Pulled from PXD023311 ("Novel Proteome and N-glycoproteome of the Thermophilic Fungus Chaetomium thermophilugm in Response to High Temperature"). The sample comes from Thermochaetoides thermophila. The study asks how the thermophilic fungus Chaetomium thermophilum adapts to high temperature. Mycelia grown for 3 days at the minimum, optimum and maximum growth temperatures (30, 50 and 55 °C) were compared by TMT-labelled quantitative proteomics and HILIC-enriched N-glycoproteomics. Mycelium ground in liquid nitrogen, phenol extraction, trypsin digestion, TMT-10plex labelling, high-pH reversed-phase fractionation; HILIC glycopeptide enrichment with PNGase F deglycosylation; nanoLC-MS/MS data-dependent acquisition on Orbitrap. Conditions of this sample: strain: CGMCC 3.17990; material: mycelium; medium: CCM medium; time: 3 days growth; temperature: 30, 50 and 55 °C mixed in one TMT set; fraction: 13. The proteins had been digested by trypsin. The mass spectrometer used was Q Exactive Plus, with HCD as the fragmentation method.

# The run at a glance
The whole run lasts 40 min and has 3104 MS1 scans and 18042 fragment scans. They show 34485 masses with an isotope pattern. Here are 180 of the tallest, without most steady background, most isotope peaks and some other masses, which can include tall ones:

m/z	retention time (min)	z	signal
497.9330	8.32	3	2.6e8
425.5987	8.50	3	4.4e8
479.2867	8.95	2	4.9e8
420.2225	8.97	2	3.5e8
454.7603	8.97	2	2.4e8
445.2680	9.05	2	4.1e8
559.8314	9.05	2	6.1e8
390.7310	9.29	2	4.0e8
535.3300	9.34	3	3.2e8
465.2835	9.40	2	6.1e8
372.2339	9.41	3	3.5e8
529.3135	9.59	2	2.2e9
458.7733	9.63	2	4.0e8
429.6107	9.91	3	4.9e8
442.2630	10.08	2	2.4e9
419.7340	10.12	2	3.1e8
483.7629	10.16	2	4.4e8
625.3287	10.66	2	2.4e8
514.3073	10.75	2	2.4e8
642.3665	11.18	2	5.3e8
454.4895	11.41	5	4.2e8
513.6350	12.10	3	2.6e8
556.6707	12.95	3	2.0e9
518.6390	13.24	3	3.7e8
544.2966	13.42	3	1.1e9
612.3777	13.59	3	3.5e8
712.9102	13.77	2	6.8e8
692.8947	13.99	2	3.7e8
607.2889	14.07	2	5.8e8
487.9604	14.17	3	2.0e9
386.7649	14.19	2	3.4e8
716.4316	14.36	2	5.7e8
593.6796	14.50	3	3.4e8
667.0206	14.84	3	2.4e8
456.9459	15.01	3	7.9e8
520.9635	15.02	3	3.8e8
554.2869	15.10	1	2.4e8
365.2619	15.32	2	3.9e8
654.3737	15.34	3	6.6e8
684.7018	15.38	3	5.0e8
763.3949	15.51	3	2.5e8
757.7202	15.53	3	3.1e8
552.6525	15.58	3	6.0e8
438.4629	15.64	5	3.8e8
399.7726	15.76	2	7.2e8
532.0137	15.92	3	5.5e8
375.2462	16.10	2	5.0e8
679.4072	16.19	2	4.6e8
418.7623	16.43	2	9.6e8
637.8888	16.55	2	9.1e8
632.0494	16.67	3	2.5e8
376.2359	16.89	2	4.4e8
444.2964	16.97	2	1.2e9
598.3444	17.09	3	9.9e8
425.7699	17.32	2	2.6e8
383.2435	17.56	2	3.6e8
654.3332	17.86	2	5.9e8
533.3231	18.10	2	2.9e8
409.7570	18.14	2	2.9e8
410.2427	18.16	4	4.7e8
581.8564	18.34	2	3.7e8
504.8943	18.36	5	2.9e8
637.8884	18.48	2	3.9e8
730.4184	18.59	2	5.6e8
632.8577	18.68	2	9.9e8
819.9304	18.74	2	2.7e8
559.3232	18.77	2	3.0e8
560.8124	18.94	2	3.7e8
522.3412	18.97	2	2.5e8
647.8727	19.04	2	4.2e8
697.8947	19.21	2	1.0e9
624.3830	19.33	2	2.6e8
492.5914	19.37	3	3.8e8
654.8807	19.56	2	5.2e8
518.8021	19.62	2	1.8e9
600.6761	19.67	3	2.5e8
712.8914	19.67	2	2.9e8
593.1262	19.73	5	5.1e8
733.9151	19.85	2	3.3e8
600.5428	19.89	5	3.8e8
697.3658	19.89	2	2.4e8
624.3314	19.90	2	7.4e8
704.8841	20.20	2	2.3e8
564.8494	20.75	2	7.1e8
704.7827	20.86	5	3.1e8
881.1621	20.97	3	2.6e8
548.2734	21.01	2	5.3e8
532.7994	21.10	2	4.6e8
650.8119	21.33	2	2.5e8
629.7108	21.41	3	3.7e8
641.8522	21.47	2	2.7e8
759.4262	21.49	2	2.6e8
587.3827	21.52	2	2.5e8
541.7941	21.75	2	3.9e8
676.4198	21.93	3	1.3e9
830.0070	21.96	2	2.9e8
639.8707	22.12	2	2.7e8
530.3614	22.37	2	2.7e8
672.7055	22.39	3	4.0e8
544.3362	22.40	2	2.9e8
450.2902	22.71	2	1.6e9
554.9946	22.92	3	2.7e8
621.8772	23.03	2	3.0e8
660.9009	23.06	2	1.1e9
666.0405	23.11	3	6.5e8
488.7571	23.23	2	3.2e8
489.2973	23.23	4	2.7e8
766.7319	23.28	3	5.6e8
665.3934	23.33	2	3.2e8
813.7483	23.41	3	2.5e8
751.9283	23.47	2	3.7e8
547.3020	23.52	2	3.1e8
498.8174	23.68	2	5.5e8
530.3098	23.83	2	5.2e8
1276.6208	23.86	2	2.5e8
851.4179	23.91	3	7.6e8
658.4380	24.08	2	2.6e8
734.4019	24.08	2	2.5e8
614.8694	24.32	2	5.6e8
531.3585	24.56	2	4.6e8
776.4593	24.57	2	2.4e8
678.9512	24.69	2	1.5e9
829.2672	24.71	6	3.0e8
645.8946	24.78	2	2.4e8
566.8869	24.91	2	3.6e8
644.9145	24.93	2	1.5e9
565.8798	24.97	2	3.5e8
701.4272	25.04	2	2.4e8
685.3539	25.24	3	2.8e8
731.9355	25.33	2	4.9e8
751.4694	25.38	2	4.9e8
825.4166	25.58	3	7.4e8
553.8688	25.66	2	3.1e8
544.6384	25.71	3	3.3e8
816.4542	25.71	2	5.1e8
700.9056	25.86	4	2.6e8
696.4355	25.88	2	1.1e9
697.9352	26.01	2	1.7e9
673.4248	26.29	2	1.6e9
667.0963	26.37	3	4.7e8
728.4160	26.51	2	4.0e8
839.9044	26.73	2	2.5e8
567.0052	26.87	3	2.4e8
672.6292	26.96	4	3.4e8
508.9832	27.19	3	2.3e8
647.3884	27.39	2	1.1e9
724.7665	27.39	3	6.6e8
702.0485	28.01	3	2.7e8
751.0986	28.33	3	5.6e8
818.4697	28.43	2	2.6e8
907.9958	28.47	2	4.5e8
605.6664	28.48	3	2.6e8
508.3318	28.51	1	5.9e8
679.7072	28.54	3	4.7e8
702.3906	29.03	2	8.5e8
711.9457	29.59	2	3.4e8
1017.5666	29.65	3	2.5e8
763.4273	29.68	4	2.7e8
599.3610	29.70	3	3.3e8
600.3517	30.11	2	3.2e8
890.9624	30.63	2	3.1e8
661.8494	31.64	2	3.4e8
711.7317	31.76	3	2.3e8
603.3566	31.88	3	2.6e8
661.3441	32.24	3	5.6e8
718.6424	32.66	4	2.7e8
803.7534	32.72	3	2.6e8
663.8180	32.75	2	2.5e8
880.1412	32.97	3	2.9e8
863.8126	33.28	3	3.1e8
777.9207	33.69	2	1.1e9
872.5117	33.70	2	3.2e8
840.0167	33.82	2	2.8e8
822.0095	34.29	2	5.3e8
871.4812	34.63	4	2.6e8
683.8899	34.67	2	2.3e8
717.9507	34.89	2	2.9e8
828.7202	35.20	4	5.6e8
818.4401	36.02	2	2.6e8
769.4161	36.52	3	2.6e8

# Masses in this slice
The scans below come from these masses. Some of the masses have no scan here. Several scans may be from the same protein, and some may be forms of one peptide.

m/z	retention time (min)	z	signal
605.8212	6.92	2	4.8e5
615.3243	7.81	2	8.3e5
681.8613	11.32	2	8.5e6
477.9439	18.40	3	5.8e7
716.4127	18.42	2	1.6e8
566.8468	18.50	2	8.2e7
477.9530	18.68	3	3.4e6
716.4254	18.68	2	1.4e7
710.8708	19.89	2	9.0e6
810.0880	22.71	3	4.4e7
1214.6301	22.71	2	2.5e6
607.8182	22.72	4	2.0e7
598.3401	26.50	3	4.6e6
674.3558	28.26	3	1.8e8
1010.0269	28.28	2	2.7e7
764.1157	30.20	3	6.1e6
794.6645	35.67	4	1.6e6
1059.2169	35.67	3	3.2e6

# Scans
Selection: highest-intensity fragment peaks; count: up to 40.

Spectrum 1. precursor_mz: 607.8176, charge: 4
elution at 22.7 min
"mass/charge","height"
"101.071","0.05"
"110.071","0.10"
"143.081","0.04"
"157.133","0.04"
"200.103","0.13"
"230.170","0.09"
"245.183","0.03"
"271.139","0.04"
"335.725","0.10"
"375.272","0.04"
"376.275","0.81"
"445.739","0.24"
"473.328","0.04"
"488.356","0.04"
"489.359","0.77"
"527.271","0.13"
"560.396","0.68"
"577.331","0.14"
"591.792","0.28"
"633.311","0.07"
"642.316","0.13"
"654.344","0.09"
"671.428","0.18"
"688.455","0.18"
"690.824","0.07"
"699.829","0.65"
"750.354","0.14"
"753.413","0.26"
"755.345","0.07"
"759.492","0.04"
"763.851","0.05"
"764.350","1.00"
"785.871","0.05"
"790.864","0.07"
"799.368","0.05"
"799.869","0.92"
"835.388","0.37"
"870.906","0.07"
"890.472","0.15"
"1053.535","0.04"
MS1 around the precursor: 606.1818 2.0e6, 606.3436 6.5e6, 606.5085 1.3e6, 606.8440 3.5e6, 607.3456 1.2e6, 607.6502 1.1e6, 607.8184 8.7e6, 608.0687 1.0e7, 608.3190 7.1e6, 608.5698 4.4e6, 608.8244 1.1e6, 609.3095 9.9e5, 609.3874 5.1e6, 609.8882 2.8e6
Interpreted peaks:
b11++: 764.35
b12++: 799.87
y1+: 376.28
y2+: 489.36
y3+: 560.40
b10++: 699.83
b13++: 835.39
b8++: 591.79
b5+: 753.41
b6++: 445.74
y4-NH3+: 671.43
y4+: 688.46
b6+: 890.47
b9++: 642.32
b7++: 527.27
internal AQ: 200.10
imm H: 110.07
b4+: 654.34
tag ion: 230.17
b10-H2O++: 690.82
b12-H2O++: 790.86
b14++: 870.91
b9-H2O++: 633.31
b11-H2O++: 755.35
imm Q: 101.07
internal AAQ: 271.14
y5+: 759.49
internal AA: 143.08
b7+: 1053.54
y2++: 245.18
Match: [TMT6plex]-GYGFVHYETDEAAAQAIK[TMT6plex], 99%

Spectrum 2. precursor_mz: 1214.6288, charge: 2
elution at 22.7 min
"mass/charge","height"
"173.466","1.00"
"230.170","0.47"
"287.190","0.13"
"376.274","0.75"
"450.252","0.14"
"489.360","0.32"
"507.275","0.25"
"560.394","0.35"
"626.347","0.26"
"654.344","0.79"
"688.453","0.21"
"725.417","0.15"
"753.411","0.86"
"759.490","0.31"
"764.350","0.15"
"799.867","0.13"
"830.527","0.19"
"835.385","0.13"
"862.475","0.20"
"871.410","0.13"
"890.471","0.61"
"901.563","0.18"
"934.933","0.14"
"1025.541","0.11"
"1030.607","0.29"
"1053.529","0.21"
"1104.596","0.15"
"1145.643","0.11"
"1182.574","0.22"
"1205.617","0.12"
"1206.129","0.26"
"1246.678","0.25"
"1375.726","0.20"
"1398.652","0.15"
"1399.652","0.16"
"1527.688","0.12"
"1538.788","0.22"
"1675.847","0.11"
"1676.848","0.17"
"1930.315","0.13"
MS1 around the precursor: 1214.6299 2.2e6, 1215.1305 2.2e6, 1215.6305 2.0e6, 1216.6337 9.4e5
The same neutral mass as scan 1, at another charge and at about the same time. The peaks in common include scan 1's b11++, b12++, b13++, y1+, y2+, y3+, y4+ and y5+.
Interpreted peaks:
b5+: 753.41
b4+: 654.34
y1+: 376.27
b6+: 890.47
tag ion: 230.17
y3+: 560.39
y2+: 489.36
y5+: 759.49
y8+: 1030.61
a4+: 626.35
precursor-H2O++ isotope: 1206.13
y10+: 1246.68
b3+: 507.28
b8+: 1182.57
y12+: 1538.79
y4+: 688.45
b7+: 1053.53
y11+: 1375.73
a6+: 862.48
y6+: 830.53
y7+: 901.56
y13+ isotope: 1676.85
b10+ isotope: 1399.65
b11++: 764.35
a5+: 725.42
b10+: 1398.65
b2+: 450.25
b15++: 934.93
b12++: 799.87
b1+: 287.19
b13++: 835.39
precursor-H2O++: 1205.62
b11+: 1527.69
y9+: 1145.64
a7+: 1025.54
y13+: 1675.85
Match: [TMT6plex]-GYGFVHYETDEAAAQAIK[TMT6plex], 99%

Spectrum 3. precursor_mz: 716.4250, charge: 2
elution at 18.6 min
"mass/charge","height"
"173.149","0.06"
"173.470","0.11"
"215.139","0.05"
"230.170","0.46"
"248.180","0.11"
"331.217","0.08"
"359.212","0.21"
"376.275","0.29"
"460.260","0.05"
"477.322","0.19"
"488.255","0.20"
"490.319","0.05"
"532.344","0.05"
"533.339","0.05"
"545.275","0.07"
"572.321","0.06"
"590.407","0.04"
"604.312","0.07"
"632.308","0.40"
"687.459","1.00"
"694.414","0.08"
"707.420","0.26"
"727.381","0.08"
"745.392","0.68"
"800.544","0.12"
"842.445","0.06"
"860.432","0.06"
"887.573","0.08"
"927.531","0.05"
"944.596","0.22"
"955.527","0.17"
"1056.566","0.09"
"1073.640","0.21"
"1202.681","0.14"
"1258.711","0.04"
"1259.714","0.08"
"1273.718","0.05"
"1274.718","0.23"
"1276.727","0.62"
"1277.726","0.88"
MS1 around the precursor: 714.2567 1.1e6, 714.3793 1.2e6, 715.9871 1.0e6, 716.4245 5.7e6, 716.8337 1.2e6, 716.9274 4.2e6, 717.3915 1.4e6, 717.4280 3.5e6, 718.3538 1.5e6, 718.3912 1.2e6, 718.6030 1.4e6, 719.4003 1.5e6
Interpreted peaks:
y4+: 687.46
b5+: 745.39
tag ion: 230.17
b4+: 632.31
y1+: 376.28
precursor-H2O++: 707.42
y7+: 944.60
y8+: 1073.64
b1+: 359.21
b2+: 488.26
y2+: 477.32
b7+: 955.53
y5+: 800.54
b8+: 1056.57
b5-H2O+: 727.38
a1+: 331.22
y6+: 887.57
b3+: 545.28
a4+: 604.31
b6+: 842.45
a2+: 460.26
internal LT: 215.14
a7+: 927.53
y3+: 590.41
Match: [TMT6plex]-EEGSLPLTK[TMT6plex], 99%

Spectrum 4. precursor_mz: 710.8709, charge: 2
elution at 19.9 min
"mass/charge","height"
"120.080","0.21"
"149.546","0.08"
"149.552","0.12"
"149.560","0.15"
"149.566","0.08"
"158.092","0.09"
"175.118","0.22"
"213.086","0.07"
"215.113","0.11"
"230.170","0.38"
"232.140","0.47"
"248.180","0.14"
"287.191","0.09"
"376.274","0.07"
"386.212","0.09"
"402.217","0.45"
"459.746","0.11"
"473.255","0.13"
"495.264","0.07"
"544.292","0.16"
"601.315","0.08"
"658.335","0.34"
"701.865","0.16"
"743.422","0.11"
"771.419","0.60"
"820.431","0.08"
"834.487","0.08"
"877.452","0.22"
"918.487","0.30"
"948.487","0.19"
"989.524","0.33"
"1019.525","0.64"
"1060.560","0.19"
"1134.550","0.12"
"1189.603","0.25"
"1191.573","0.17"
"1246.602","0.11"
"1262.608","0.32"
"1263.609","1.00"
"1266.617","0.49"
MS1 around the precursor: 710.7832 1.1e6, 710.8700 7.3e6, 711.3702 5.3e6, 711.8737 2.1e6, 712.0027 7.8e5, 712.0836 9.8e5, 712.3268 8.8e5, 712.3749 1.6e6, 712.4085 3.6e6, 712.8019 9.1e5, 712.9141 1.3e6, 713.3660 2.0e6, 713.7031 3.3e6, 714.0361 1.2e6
Interpreted peaks:
y11+: 1019.53
b7+: 771.42
y2+: 232.14
b2+: 402.22
tag ion: 230.17
b6+: 658.34
b9+: 989.52
b8+: 918.49
b11+: 1189.60
y1+: 175.12
y9+: 877.45
imm F: 120.08
b10+: 1060.56
y10+: 948.49
b4+: 544.29
precursor-H2O++: 701.87
b3+: 473.26
y12+: 1134.55
y2-NH3+: 215.11
a7+: 743.42
b1+: 287.19
y1-NH3+: 158.09
b5+: 601.32
y8+: 820.43
Match: [TMT6plex]-GDAAGGLFAAEGR, 99%

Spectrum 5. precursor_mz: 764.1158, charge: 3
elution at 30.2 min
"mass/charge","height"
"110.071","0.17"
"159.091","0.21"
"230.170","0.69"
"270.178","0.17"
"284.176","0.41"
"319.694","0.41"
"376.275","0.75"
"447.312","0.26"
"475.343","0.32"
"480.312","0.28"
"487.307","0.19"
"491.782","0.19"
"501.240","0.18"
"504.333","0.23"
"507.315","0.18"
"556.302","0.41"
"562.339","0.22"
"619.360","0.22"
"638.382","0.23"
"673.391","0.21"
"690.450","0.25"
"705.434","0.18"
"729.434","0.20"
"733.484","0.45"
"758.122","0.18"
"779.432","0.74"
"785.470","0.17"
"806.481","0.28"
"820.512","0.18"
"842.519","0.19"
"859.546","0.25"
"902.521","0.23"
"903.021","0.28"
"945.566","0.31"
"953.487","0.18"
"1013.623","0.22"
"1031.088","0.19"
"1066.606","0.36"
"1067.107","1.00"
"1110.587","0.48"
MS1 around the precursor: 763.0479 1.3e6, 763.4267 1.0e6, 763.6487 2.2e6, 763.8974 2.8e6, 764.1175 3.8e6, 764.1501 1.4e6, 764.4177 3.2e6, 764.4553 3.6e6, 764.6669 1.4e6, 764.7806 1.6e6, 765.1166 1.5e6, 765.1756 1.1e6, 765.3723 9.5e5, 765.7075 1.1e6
Interpreted peaks:
y1+: 376.28
b14++: 779.43
tag ion: 230.17
y4+: 733.48
y6+: 945.57
y15++ isotope: 903.02
y15++: 902.52
b12++: 673.39
b3+: 487.31
y2+: 507.32
b7+: 785.47
Match: [TMT6plex]-SGIGIAGVGTFRPDLIMK[TMT6plex], 90%

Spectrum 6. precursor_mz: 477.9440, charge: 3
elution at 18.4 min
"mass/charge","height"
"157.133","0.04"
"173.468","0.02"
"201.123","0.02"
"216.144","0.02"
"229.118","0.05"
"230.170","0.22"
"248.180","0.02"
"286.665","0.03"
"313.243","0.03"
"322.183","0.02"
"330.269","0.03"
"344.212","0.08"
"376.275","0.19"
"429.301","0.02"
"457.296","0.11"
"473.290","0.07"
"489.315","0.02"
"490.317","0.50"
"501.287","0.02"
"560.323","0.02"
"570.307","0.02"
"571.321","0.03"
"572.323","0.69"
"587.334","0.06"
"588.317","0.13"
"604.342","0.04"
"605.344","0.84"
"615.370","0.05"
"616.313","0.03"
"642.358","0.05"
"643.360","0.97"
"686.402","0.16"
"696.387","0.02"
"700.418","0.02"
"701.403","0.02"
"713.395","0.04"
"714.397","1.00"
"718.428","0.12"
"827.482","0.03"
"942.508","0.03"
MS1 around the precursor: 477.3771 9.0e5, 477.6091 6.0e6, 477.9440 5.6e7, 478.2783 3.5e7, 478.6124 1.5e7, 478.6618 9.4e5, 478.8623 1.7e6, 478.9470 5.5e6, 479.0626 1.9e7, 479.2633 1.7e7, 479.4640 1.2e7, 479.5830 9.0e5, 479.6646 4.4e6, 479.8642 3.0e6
Interpreted peaks:
b5+: 714.40
b4+: 643.36
y3+: 605.34
b3+: 572.32
y2+: 490.32
tag ion: 230.17
y1+: 376.28
a5+: 686.40
y3-NH3+: 588.32
y4+: 718.43
b2+: 457.30
b1+: 344.21
y2-NH3+: 473.29
y3-H2O+: 587.33
internal LD: 229.12
b6+: 827.48
b7+: 942.51
a2+: 429.30
y4-NH3+: 701.40
internal LD-CO: 201.12
y4-H2O+: 700.42
b5-H2O+: 696.39
Match: [TMT6plex]-NLDAAIDNK[TMT6plex], 99%

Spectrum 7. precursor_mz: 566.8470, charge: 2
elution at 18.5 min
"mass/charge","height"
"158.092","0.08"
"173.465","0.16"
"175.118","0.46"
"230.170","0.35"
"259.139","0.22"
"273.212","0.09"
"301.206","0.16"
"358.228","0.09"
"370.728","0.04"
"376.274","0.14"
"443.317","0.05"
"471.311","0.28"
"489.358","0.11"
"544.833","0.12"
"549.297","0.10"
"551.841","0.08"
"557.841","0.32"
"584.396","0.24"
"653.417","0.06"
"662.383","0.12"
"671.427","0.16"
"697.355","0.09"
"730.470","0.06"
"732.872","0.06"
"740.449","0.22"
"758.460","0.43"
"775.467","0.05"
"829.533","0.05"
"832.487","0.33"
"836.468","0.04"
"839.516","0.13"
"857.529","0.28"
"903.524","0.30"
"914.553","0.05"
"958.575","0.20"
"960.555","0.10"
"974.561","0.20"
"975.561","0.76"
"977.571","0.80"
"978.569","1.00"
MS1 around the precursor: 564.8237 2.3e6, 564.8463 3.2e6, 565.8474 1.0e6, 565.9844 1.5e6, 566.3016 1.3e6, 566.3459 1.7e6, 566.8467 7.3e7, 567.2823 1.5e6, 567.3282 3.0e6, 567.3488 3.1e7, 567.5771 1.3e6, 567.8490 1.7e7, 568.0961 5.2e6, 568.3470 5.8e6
Interpreted peaks:
y1+: 175.12
b6+: 758.46
tag ion: 230.17
y8+: 832.49
precursor-H2O++: 557.84
b3+: 471.31
b7+: 857.53
b4+: 584.40
y2-NH3+: 259.14
b6-H2O+: 740.45
b8+: 958.58
b5+: 671.43
b1+: 301.21
b7-H2O+: 839.52
y6+: 662.38
y5+: 549.30
b2+: 358.23
a1+: 273.21
y1-NH3+: 158.09
b5-H2O+: 653.42
a6+: 730.47
a3+: 443.32
y7+: 775.47
a7+: 829.53
Match: [TMT6plex]-AGLISSVTR, 99%

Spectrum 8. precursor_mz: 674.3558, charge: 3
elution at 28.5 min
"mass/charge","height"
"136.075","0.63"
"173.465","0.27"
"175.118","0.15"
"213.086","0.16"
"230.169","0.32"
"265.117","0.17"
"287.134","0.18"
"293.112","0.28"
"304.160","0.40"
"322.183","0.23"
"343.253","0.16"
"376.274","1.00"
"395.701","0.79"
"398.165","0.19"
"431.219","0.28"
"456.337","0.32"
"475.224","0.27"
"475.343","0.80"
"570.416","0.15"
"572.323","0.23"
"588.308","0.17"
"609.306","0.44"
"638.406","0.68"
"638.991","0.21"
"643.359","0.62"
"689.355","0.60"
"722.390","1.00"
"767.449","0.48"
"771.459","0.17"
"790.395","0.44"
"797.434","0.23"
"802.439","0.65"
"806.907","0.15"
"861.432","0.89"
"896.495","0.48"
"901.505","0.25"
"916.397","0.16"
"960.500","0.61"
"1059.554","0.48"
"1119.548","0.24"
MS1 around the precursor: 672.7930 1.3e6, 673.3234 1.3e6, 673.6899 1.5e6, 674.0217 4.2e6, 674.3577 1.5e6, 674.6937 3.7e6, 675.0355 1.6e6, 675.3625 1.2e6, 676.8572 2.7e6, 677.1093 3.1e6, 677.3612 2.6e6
Interpreted peaks:
y1+: 376.27
b6+: 861.43
y2+: 475.34
y3+: 638.41
imm Y: 136.08
b4+: 643.36
b7+: 960.50
y4+: 767.45
y5+: 896.50
y6+: 1059.55
b5+: 790.40
tag ion: 230.17
internal YE: 293.11
b3+: 572.32
b6-CH4SO+: 797.43
internal YE-CO: 265.12
Match: [TMT6plex]-VNEAM[Oxidation]AVYEEYVK[TMT6plex] via the M+2 peak, 99%

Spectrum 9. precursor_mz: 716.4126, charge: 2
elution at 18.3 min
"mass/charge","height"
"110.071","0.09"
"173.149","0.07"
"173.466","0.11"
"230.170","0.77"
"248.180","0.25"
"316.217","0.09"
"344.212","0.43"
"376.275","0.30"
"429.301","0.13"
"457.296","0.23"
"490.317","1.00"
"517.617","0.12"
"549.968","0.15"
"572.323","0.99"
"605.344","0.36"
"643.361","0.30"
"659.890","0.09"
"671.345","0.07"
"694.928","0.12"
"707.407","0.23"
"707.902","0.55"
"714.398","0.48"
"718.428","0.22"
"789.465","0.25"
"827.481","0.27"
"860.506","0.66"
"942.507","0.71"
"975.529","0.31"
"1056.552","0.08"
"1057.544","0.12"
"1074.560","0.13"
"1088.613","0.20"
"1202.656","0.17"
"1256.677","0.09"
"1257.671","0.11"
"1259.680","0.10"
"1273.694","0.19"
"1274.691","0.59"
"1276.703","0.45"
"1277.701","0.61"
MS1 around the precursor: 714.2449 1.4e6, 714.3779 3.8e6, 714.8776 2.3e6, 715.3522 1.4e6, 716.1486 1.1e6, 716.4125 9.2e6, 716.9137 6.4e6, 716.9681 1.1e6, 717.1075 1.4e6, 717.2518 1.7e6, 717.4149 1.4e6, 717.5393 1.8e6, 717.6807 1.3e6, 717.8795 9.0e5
The same neutral mass as scan 6, at another charge and at about the same time. The peaks in common include that scan's b4+, b5+, b6+, b7+, y1+, y2+, y3+ and y4+.
Interpreted peaks:
y2+: 490.32
b3+: 572.32
tag ion: 230.17
b7+: 942.51
y6+: 860.51
precursor-NH3++: 707.90
b5+: 714.40
b1+: 344.21
y3+: 605.34
y7+: 975.53
b4+: 643.36
y1+: 376.28
b6+: 827.48
y5+: 789.47
precursor-H2O++: 707.41
b2+: 457.30
y4+: 718.43
y8+: 1088.61
a2+: 429.30
a1+: 316.22
b8+: 1056.55
Match: [TMT6plex]-NLDAAIDNK[TMT6plex], 99%

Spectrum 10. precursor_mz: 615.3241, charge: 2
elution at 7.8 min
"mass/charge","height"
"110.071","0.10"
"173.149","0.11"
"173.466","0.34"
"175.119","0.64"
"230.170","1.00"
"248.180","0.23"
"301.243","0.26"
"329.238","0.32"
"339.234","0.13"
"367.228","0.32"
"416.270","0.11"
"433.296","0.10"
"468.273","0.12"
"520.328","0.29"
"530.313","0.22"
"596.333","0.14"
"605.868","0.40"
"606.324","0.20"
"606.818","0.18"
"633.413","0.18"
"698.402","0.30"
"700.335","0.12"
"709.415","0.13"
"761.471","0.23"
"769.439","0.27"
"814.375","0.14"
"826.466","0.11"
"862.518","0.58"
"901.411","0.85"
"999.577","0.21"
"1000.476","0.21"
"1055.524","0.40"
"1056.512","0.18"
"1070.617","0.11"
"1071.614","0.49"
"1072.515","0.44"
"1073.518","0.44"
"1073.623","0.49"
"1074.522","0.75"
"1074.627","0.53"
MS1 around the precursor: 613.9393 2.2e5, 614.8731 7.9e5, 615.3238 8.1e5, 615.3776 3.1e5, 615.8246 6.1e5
Interpreted peaks:
tag ion: 230.17
y10+: 901.41
y1+: 175.12
b10+: 1055.52
b1+: 329.24
b6+: 698.40
b7+: 769.44
a1+: 301.24
b4+: 530.31
precursor-H2O++: 606.32
y9+: 814.38
y7+: 700.34
b2+: 416.27
b8+: 826.47
Match: [TMT6plex]-VSGGPAAGNDR, 99%
Probably mixed in: [TMT6plex]-HTQLSGK[TMT6plex], 2+, precursor 614.87. Ions: y2+ 433.30, b2+ 468.27, y3+ 520.33, b3+ 596.33, y4+ 633.41, b4+ 709.42, y5+ 761.47, y6+ 862.52

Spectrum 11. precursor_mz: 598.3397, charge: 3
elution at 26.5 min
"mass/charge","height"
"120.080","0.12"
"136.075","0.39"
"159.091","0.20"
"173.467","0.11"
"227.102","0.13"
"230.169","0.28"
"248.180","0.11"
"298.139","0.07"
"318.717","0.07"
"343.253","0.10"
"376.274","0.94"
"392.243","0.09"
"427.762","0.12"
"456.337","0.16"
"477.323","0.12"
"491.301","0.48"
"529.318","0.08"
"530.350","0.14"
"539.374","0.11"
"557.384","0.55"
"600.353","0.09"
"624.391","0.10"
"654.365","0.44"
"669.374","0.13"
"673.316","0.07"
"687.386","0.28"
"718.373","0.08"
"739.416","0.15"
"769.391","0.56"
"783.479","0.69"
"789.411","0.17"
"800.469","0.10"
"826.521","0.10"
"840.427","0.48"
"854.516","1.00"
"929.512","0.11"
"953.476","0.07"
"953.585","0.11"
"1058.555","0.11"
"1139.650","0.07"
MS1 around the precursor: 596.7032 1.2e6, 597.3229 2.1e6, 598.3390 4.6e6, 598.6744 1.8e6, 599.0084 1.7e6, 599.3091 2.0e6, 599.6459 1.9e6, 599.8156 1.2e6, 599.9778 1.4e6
Interpreted peaks:
b6+: 854.52
y1+: 376.27
b5+: 783.48
y4+: 769.39
b3+: 557.38
y2+: 491.30
y5+: 840.43
y3+: 654.37
imm Y: 136.08
tag ion: 230.17
b2+: 456.34
internal PE: 227.10
b3-H2O+: 539.37
b7+: 953.59
b1+: 343.25
a6+: 826.52
b9+: 1139.65
internal PEA: 298.14
Match: [TMT6plex]-LITPEAVADYDK[TMT6plex], 99%
Probably mixed in: [TMT6plex]-SLGAC[Carbamidomethyl]AYVDFTK[TMT6plex], 3+, precursor 597.32. Ions: y2+ 477.32, y3+ 624.39, b5+ 718.37, y4+ 739.42, b6+ 789.41

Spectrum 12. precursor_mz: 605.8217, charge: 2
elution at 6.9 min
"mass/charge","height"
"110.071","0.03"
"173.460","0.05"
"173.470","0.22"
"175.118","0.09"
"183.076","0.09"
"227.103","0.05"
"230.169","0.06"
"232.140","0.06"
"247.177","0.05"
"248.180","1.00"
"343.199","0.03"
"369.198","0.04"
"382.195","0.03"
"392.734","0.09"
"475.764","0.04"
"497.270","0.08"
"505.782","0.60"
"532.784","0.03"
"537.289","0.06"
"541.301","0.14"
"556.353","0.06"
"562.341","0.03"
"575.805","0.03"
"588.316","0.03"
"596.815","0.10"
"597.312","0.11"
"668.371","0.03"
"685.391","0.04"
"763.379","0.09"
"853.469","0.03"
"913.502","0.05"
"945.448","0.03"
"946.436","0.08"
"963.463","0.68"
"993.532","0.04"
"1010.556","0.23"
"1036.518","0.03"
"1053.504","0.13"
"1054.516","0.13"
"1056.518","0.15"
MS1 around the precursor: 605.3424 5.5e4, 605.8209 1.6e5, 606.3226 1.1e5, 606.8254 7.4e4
Interpreted peaks: none
Match: no peptide assigned

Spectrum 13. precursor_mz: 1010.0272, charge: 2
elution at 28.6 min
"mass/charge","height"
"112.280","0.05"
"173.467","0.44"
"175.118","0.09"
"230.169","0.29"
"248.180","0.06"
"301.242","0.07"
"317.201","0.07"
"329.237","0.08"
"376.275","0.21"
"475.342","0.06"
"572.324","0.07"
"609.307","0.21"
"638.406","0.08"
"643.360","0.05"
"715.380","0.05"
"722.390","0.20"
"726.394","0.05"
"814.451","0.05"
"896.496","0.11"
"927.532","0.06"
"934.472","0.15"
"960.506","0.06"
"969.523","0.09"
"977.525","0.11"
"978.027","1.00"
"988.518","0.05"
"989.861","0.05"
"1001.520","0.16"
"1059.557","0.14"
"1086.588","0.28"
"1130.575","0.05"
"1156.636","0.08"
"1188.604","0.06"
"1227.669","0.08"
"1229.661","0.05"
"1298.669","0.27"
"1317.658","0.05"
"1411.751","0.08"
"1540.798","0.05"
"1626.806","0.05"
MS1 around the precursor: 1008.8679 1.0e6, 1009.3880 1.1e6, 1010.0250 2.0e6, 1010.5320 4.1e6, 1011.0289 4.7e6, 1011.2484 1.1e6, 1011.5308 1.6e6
Interpreted peaks:
precursor-CH4SO++: 978.03
tag ion: 230.17
y1+: 376.28
precursor-NH3++: 1001.52
y6+: 1059.56
y5+: 896.50
b1+: 329.24
y3+: 638.41
a1+: 301.24
b3+: 572.32
b7+: 960.51
y2+: 475.34
b9-CH4SO+: 1188.60
b10-CH4SO+: 1317.66
y8+: 1229.66
b4+: 643.36
b5-CH4SO+: 726.39
Match: [TMT6plex]-VNEAM[Oxidation]AVYEEYVK[TMT6plex], 99%

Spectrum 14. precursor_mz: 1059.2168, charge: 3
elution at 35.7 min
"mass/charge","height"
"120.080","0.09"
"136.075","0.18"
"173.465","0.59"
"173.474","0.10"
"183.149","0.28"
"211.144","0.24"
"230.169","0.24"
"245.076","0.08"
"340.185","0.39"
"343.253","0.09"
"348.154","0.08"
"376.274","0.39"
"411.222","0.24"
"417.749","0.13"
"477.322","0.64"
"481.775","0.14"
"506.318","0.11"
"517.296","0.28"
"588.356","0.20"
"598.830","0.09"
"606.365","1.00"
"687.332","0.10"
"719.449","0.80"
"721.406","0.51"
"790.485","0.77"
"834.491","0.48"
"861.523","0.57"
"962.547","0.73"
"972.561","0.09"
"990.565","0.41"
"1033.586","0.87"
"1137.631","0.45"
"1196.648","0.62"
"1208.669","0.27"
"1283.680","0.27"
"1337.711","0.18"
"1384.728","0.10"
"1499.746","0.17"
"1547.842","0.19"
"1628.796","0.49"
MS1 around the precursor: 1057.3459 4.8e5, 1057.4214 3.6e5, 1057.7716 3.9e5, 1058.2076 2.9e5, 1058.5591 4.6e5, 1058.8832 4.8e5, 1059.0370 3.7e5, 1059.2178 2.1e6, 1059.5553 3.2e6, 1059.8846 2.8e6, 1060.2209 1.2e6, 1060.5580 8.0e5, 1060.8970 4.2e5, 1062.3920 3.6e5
Interpreted peaks:
y3+: 606.37
b7+: 1033.59
y4+: 719.45
y5+: 790.49
b6+: 962.55
y2+: 477.32
b8+: 1196.65
y6+: 861.52
b4+: 721.41
b12+: 1628.80
b5+: 834.49
y8+: 1137.63
y7+: 990.57
internal EPI: 340.19
y1+: 376.27
internal PI-CO: 183.15
b9+: 1283.68
y9+: 1208.67
internal PI: 211.14
internal PIEA: 411.22
tag ion: 230.17
y3-H2O+: 588.36
y12+: 1547.84
imm Y: 136.08
y10+: 1337.71
b11+: 1499.75
b2+: 506.32
internal PIEAFE: 687.33
b10+: 1384.73
imm F: 120.08
b1+: 343.25
y7-H2O+: 972.56
internal DE: 245.08
internal EAF: 348.15
Match: [TMT6plex]-LYTNIQAYSTDEPIEAFEAAIETK[TMT6plex], 99%

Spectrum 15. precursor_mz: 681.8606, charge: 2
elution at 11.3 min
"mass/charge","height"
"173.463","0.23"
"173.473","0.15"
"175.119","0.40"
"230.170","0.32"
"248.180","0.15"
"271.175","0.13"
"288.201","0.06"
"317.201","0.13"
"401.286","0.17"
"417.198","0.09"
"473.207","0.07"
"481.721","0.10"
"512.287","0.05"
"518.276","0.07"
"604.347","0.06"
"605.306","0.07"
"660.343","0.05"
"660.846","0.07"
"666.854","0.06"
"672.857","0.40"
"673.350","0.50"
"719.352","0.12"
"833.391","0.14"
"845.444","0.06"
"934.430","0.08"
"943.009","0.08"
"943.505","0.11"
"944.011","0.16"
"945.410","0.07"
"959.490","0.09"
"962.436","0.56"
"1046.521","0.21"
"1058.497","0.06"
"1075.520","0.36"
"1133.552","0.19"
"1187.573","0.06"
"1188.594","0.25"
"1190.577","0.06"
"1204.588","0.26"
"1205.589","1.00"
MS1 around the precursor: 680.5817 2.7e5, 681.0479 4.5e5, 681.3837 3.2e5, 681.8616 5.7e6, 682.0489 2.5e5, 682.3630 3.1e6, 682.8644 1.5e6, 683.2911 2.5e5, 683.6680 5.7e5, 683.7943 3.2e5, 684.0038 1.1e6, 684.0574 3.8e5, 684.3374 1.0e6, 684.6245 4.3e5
Interpreted peaks:
b7+: 962.44
precursor-NH3++: 673.35
y1+: 175.12
precursor-H2O++: 672.86
b8+: 1075.52
tag ion: 230.17
b9+: 1188.59
y9+: 1046.52
y3+: 401.29
b6+: 833.39
b1+: 317.20
y2-NH3+: 271.18
b5+: 719.35
y8+: 959.49
b4+: 605.31
b7-NH3+: 945.41
b3+: 518.28
y7+: 845.44
b8-NH3+: 1058.50
y2+: 288.20
Match: [TMT6plex]-SSNSNNEILR, 99%

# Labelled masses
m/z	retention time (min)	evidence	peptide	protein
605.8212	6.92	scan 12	unlabelled	-
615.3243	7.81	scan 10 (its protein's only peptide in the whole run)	[TMT6plex]-VSGGPAAGNDR	Spindle assembly checkpoint component MAD1 (G0S7K4) (rests on one peptide)
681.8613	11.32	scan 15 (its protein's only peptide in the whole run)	[TMT6plex]-SSNSNNEILR	DNA/RNA-binding domain-containing protein (G0S1U8) (rests on one peptide)
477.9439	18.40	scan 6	[TMT6plex]-NLDAAIDNK[TMT6plex]	Polyadenylate-binding protein (G0SAP2)
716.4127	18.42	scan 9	[TMT6plex]-NLDAAIDNK[TMT6plex]	Polyadenylate-binding protein (G0SAP2)
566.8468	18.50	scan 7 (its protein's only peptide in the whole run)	[TMT6plex]-AGLISSVTR	Ribosomal protein S8-like protein (G0SBX8) (rests on one peptide)
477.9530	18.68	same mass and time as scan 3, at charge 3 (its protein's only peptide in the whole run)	[TMT6plex]-EEGSLPLTK[TMT6plex]	Phosphotransferase (G0SA67) (rests on one peptide)
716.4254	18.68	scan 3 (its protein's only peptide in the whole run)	[TMT6plex]-EEGSLPLTK[TMT6plex]	Phosphotransferase (G0SA67) (rests on one peptide)
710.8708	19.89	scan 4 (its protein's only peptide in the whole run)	[TMT6plex]-GDAAGGLFAAEGR	RNA polymerase II subunit B1 CTD phosphatase RPAP2 homolog (G0S870) (rests on one peptide)
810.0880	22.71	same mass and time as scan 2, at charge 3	[TMT6plex]-GYGFVHYETDEAAAQAIK[TMT6plex]	Polyadenylate-binding protein (G0SAP2)
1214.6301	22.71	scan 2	[TMT6plex]-GYGFVHYETDEAAAQAIK[TMT6plex]	Polyadenylate-binding protein (G0SAP2)
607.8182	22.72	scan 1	[TMT6plex]-GYGFVHYETDEAAAQAIK[TMT6plex]	Polyadenylate-binding protein (G0SAP2)
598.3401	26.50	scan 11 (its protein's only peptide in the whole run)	[TMT6plex]-LITPEAVADYDK[TMT6plex]	FAD-binding PCMH-type domain-containing protein (G0SH80) (rests on one peptide)
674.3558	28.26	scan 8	[TMT6plex]-VNEAM[Oxidation]AVYEEYVK[TMT6plex] via the M+2 peak	Polyadenylate-binding protein (G0SAP2)
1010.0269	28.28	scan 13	[TMT6plex]-VNEAM[Oxidation]AVYEEYVK[TMT6plex]	Polyadenylate-binding protein (G0SAP2)
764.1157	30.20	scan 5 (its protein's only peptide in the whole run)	[TMT6plex]-SGIGIAGVGTFRPDLIMK[TMT6plex]	V-type proton ATPase proteolipid subunit (G0RZY7) (rests on one peptide)
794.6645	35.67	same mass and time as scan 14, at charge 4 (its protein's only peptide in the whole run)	[TMT6plex]-LYTNIQAYSTDEPIEAFEAAIETK[TMT6plex]	Uncharacterized protein (G0SFR4) (rests on one peptide)
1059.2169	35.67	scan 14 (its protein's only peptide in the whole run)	[TMT6plex]-LYTNIQAYSTDEPIEAFEAAIETK[TMT6plex]	Uncharacterized protein (G0SFR4) (rests on one peptide)

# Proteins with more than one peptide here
- Scans 1, 2, 6, 8, 9 and 13: 3 peptides of Polyadenylate-binding protein (CTHT_0042990, G0SAP2, Chaetomium thermophilum). These scans cover residues 162-170, 197-214 and 732-744 of its 777 residues.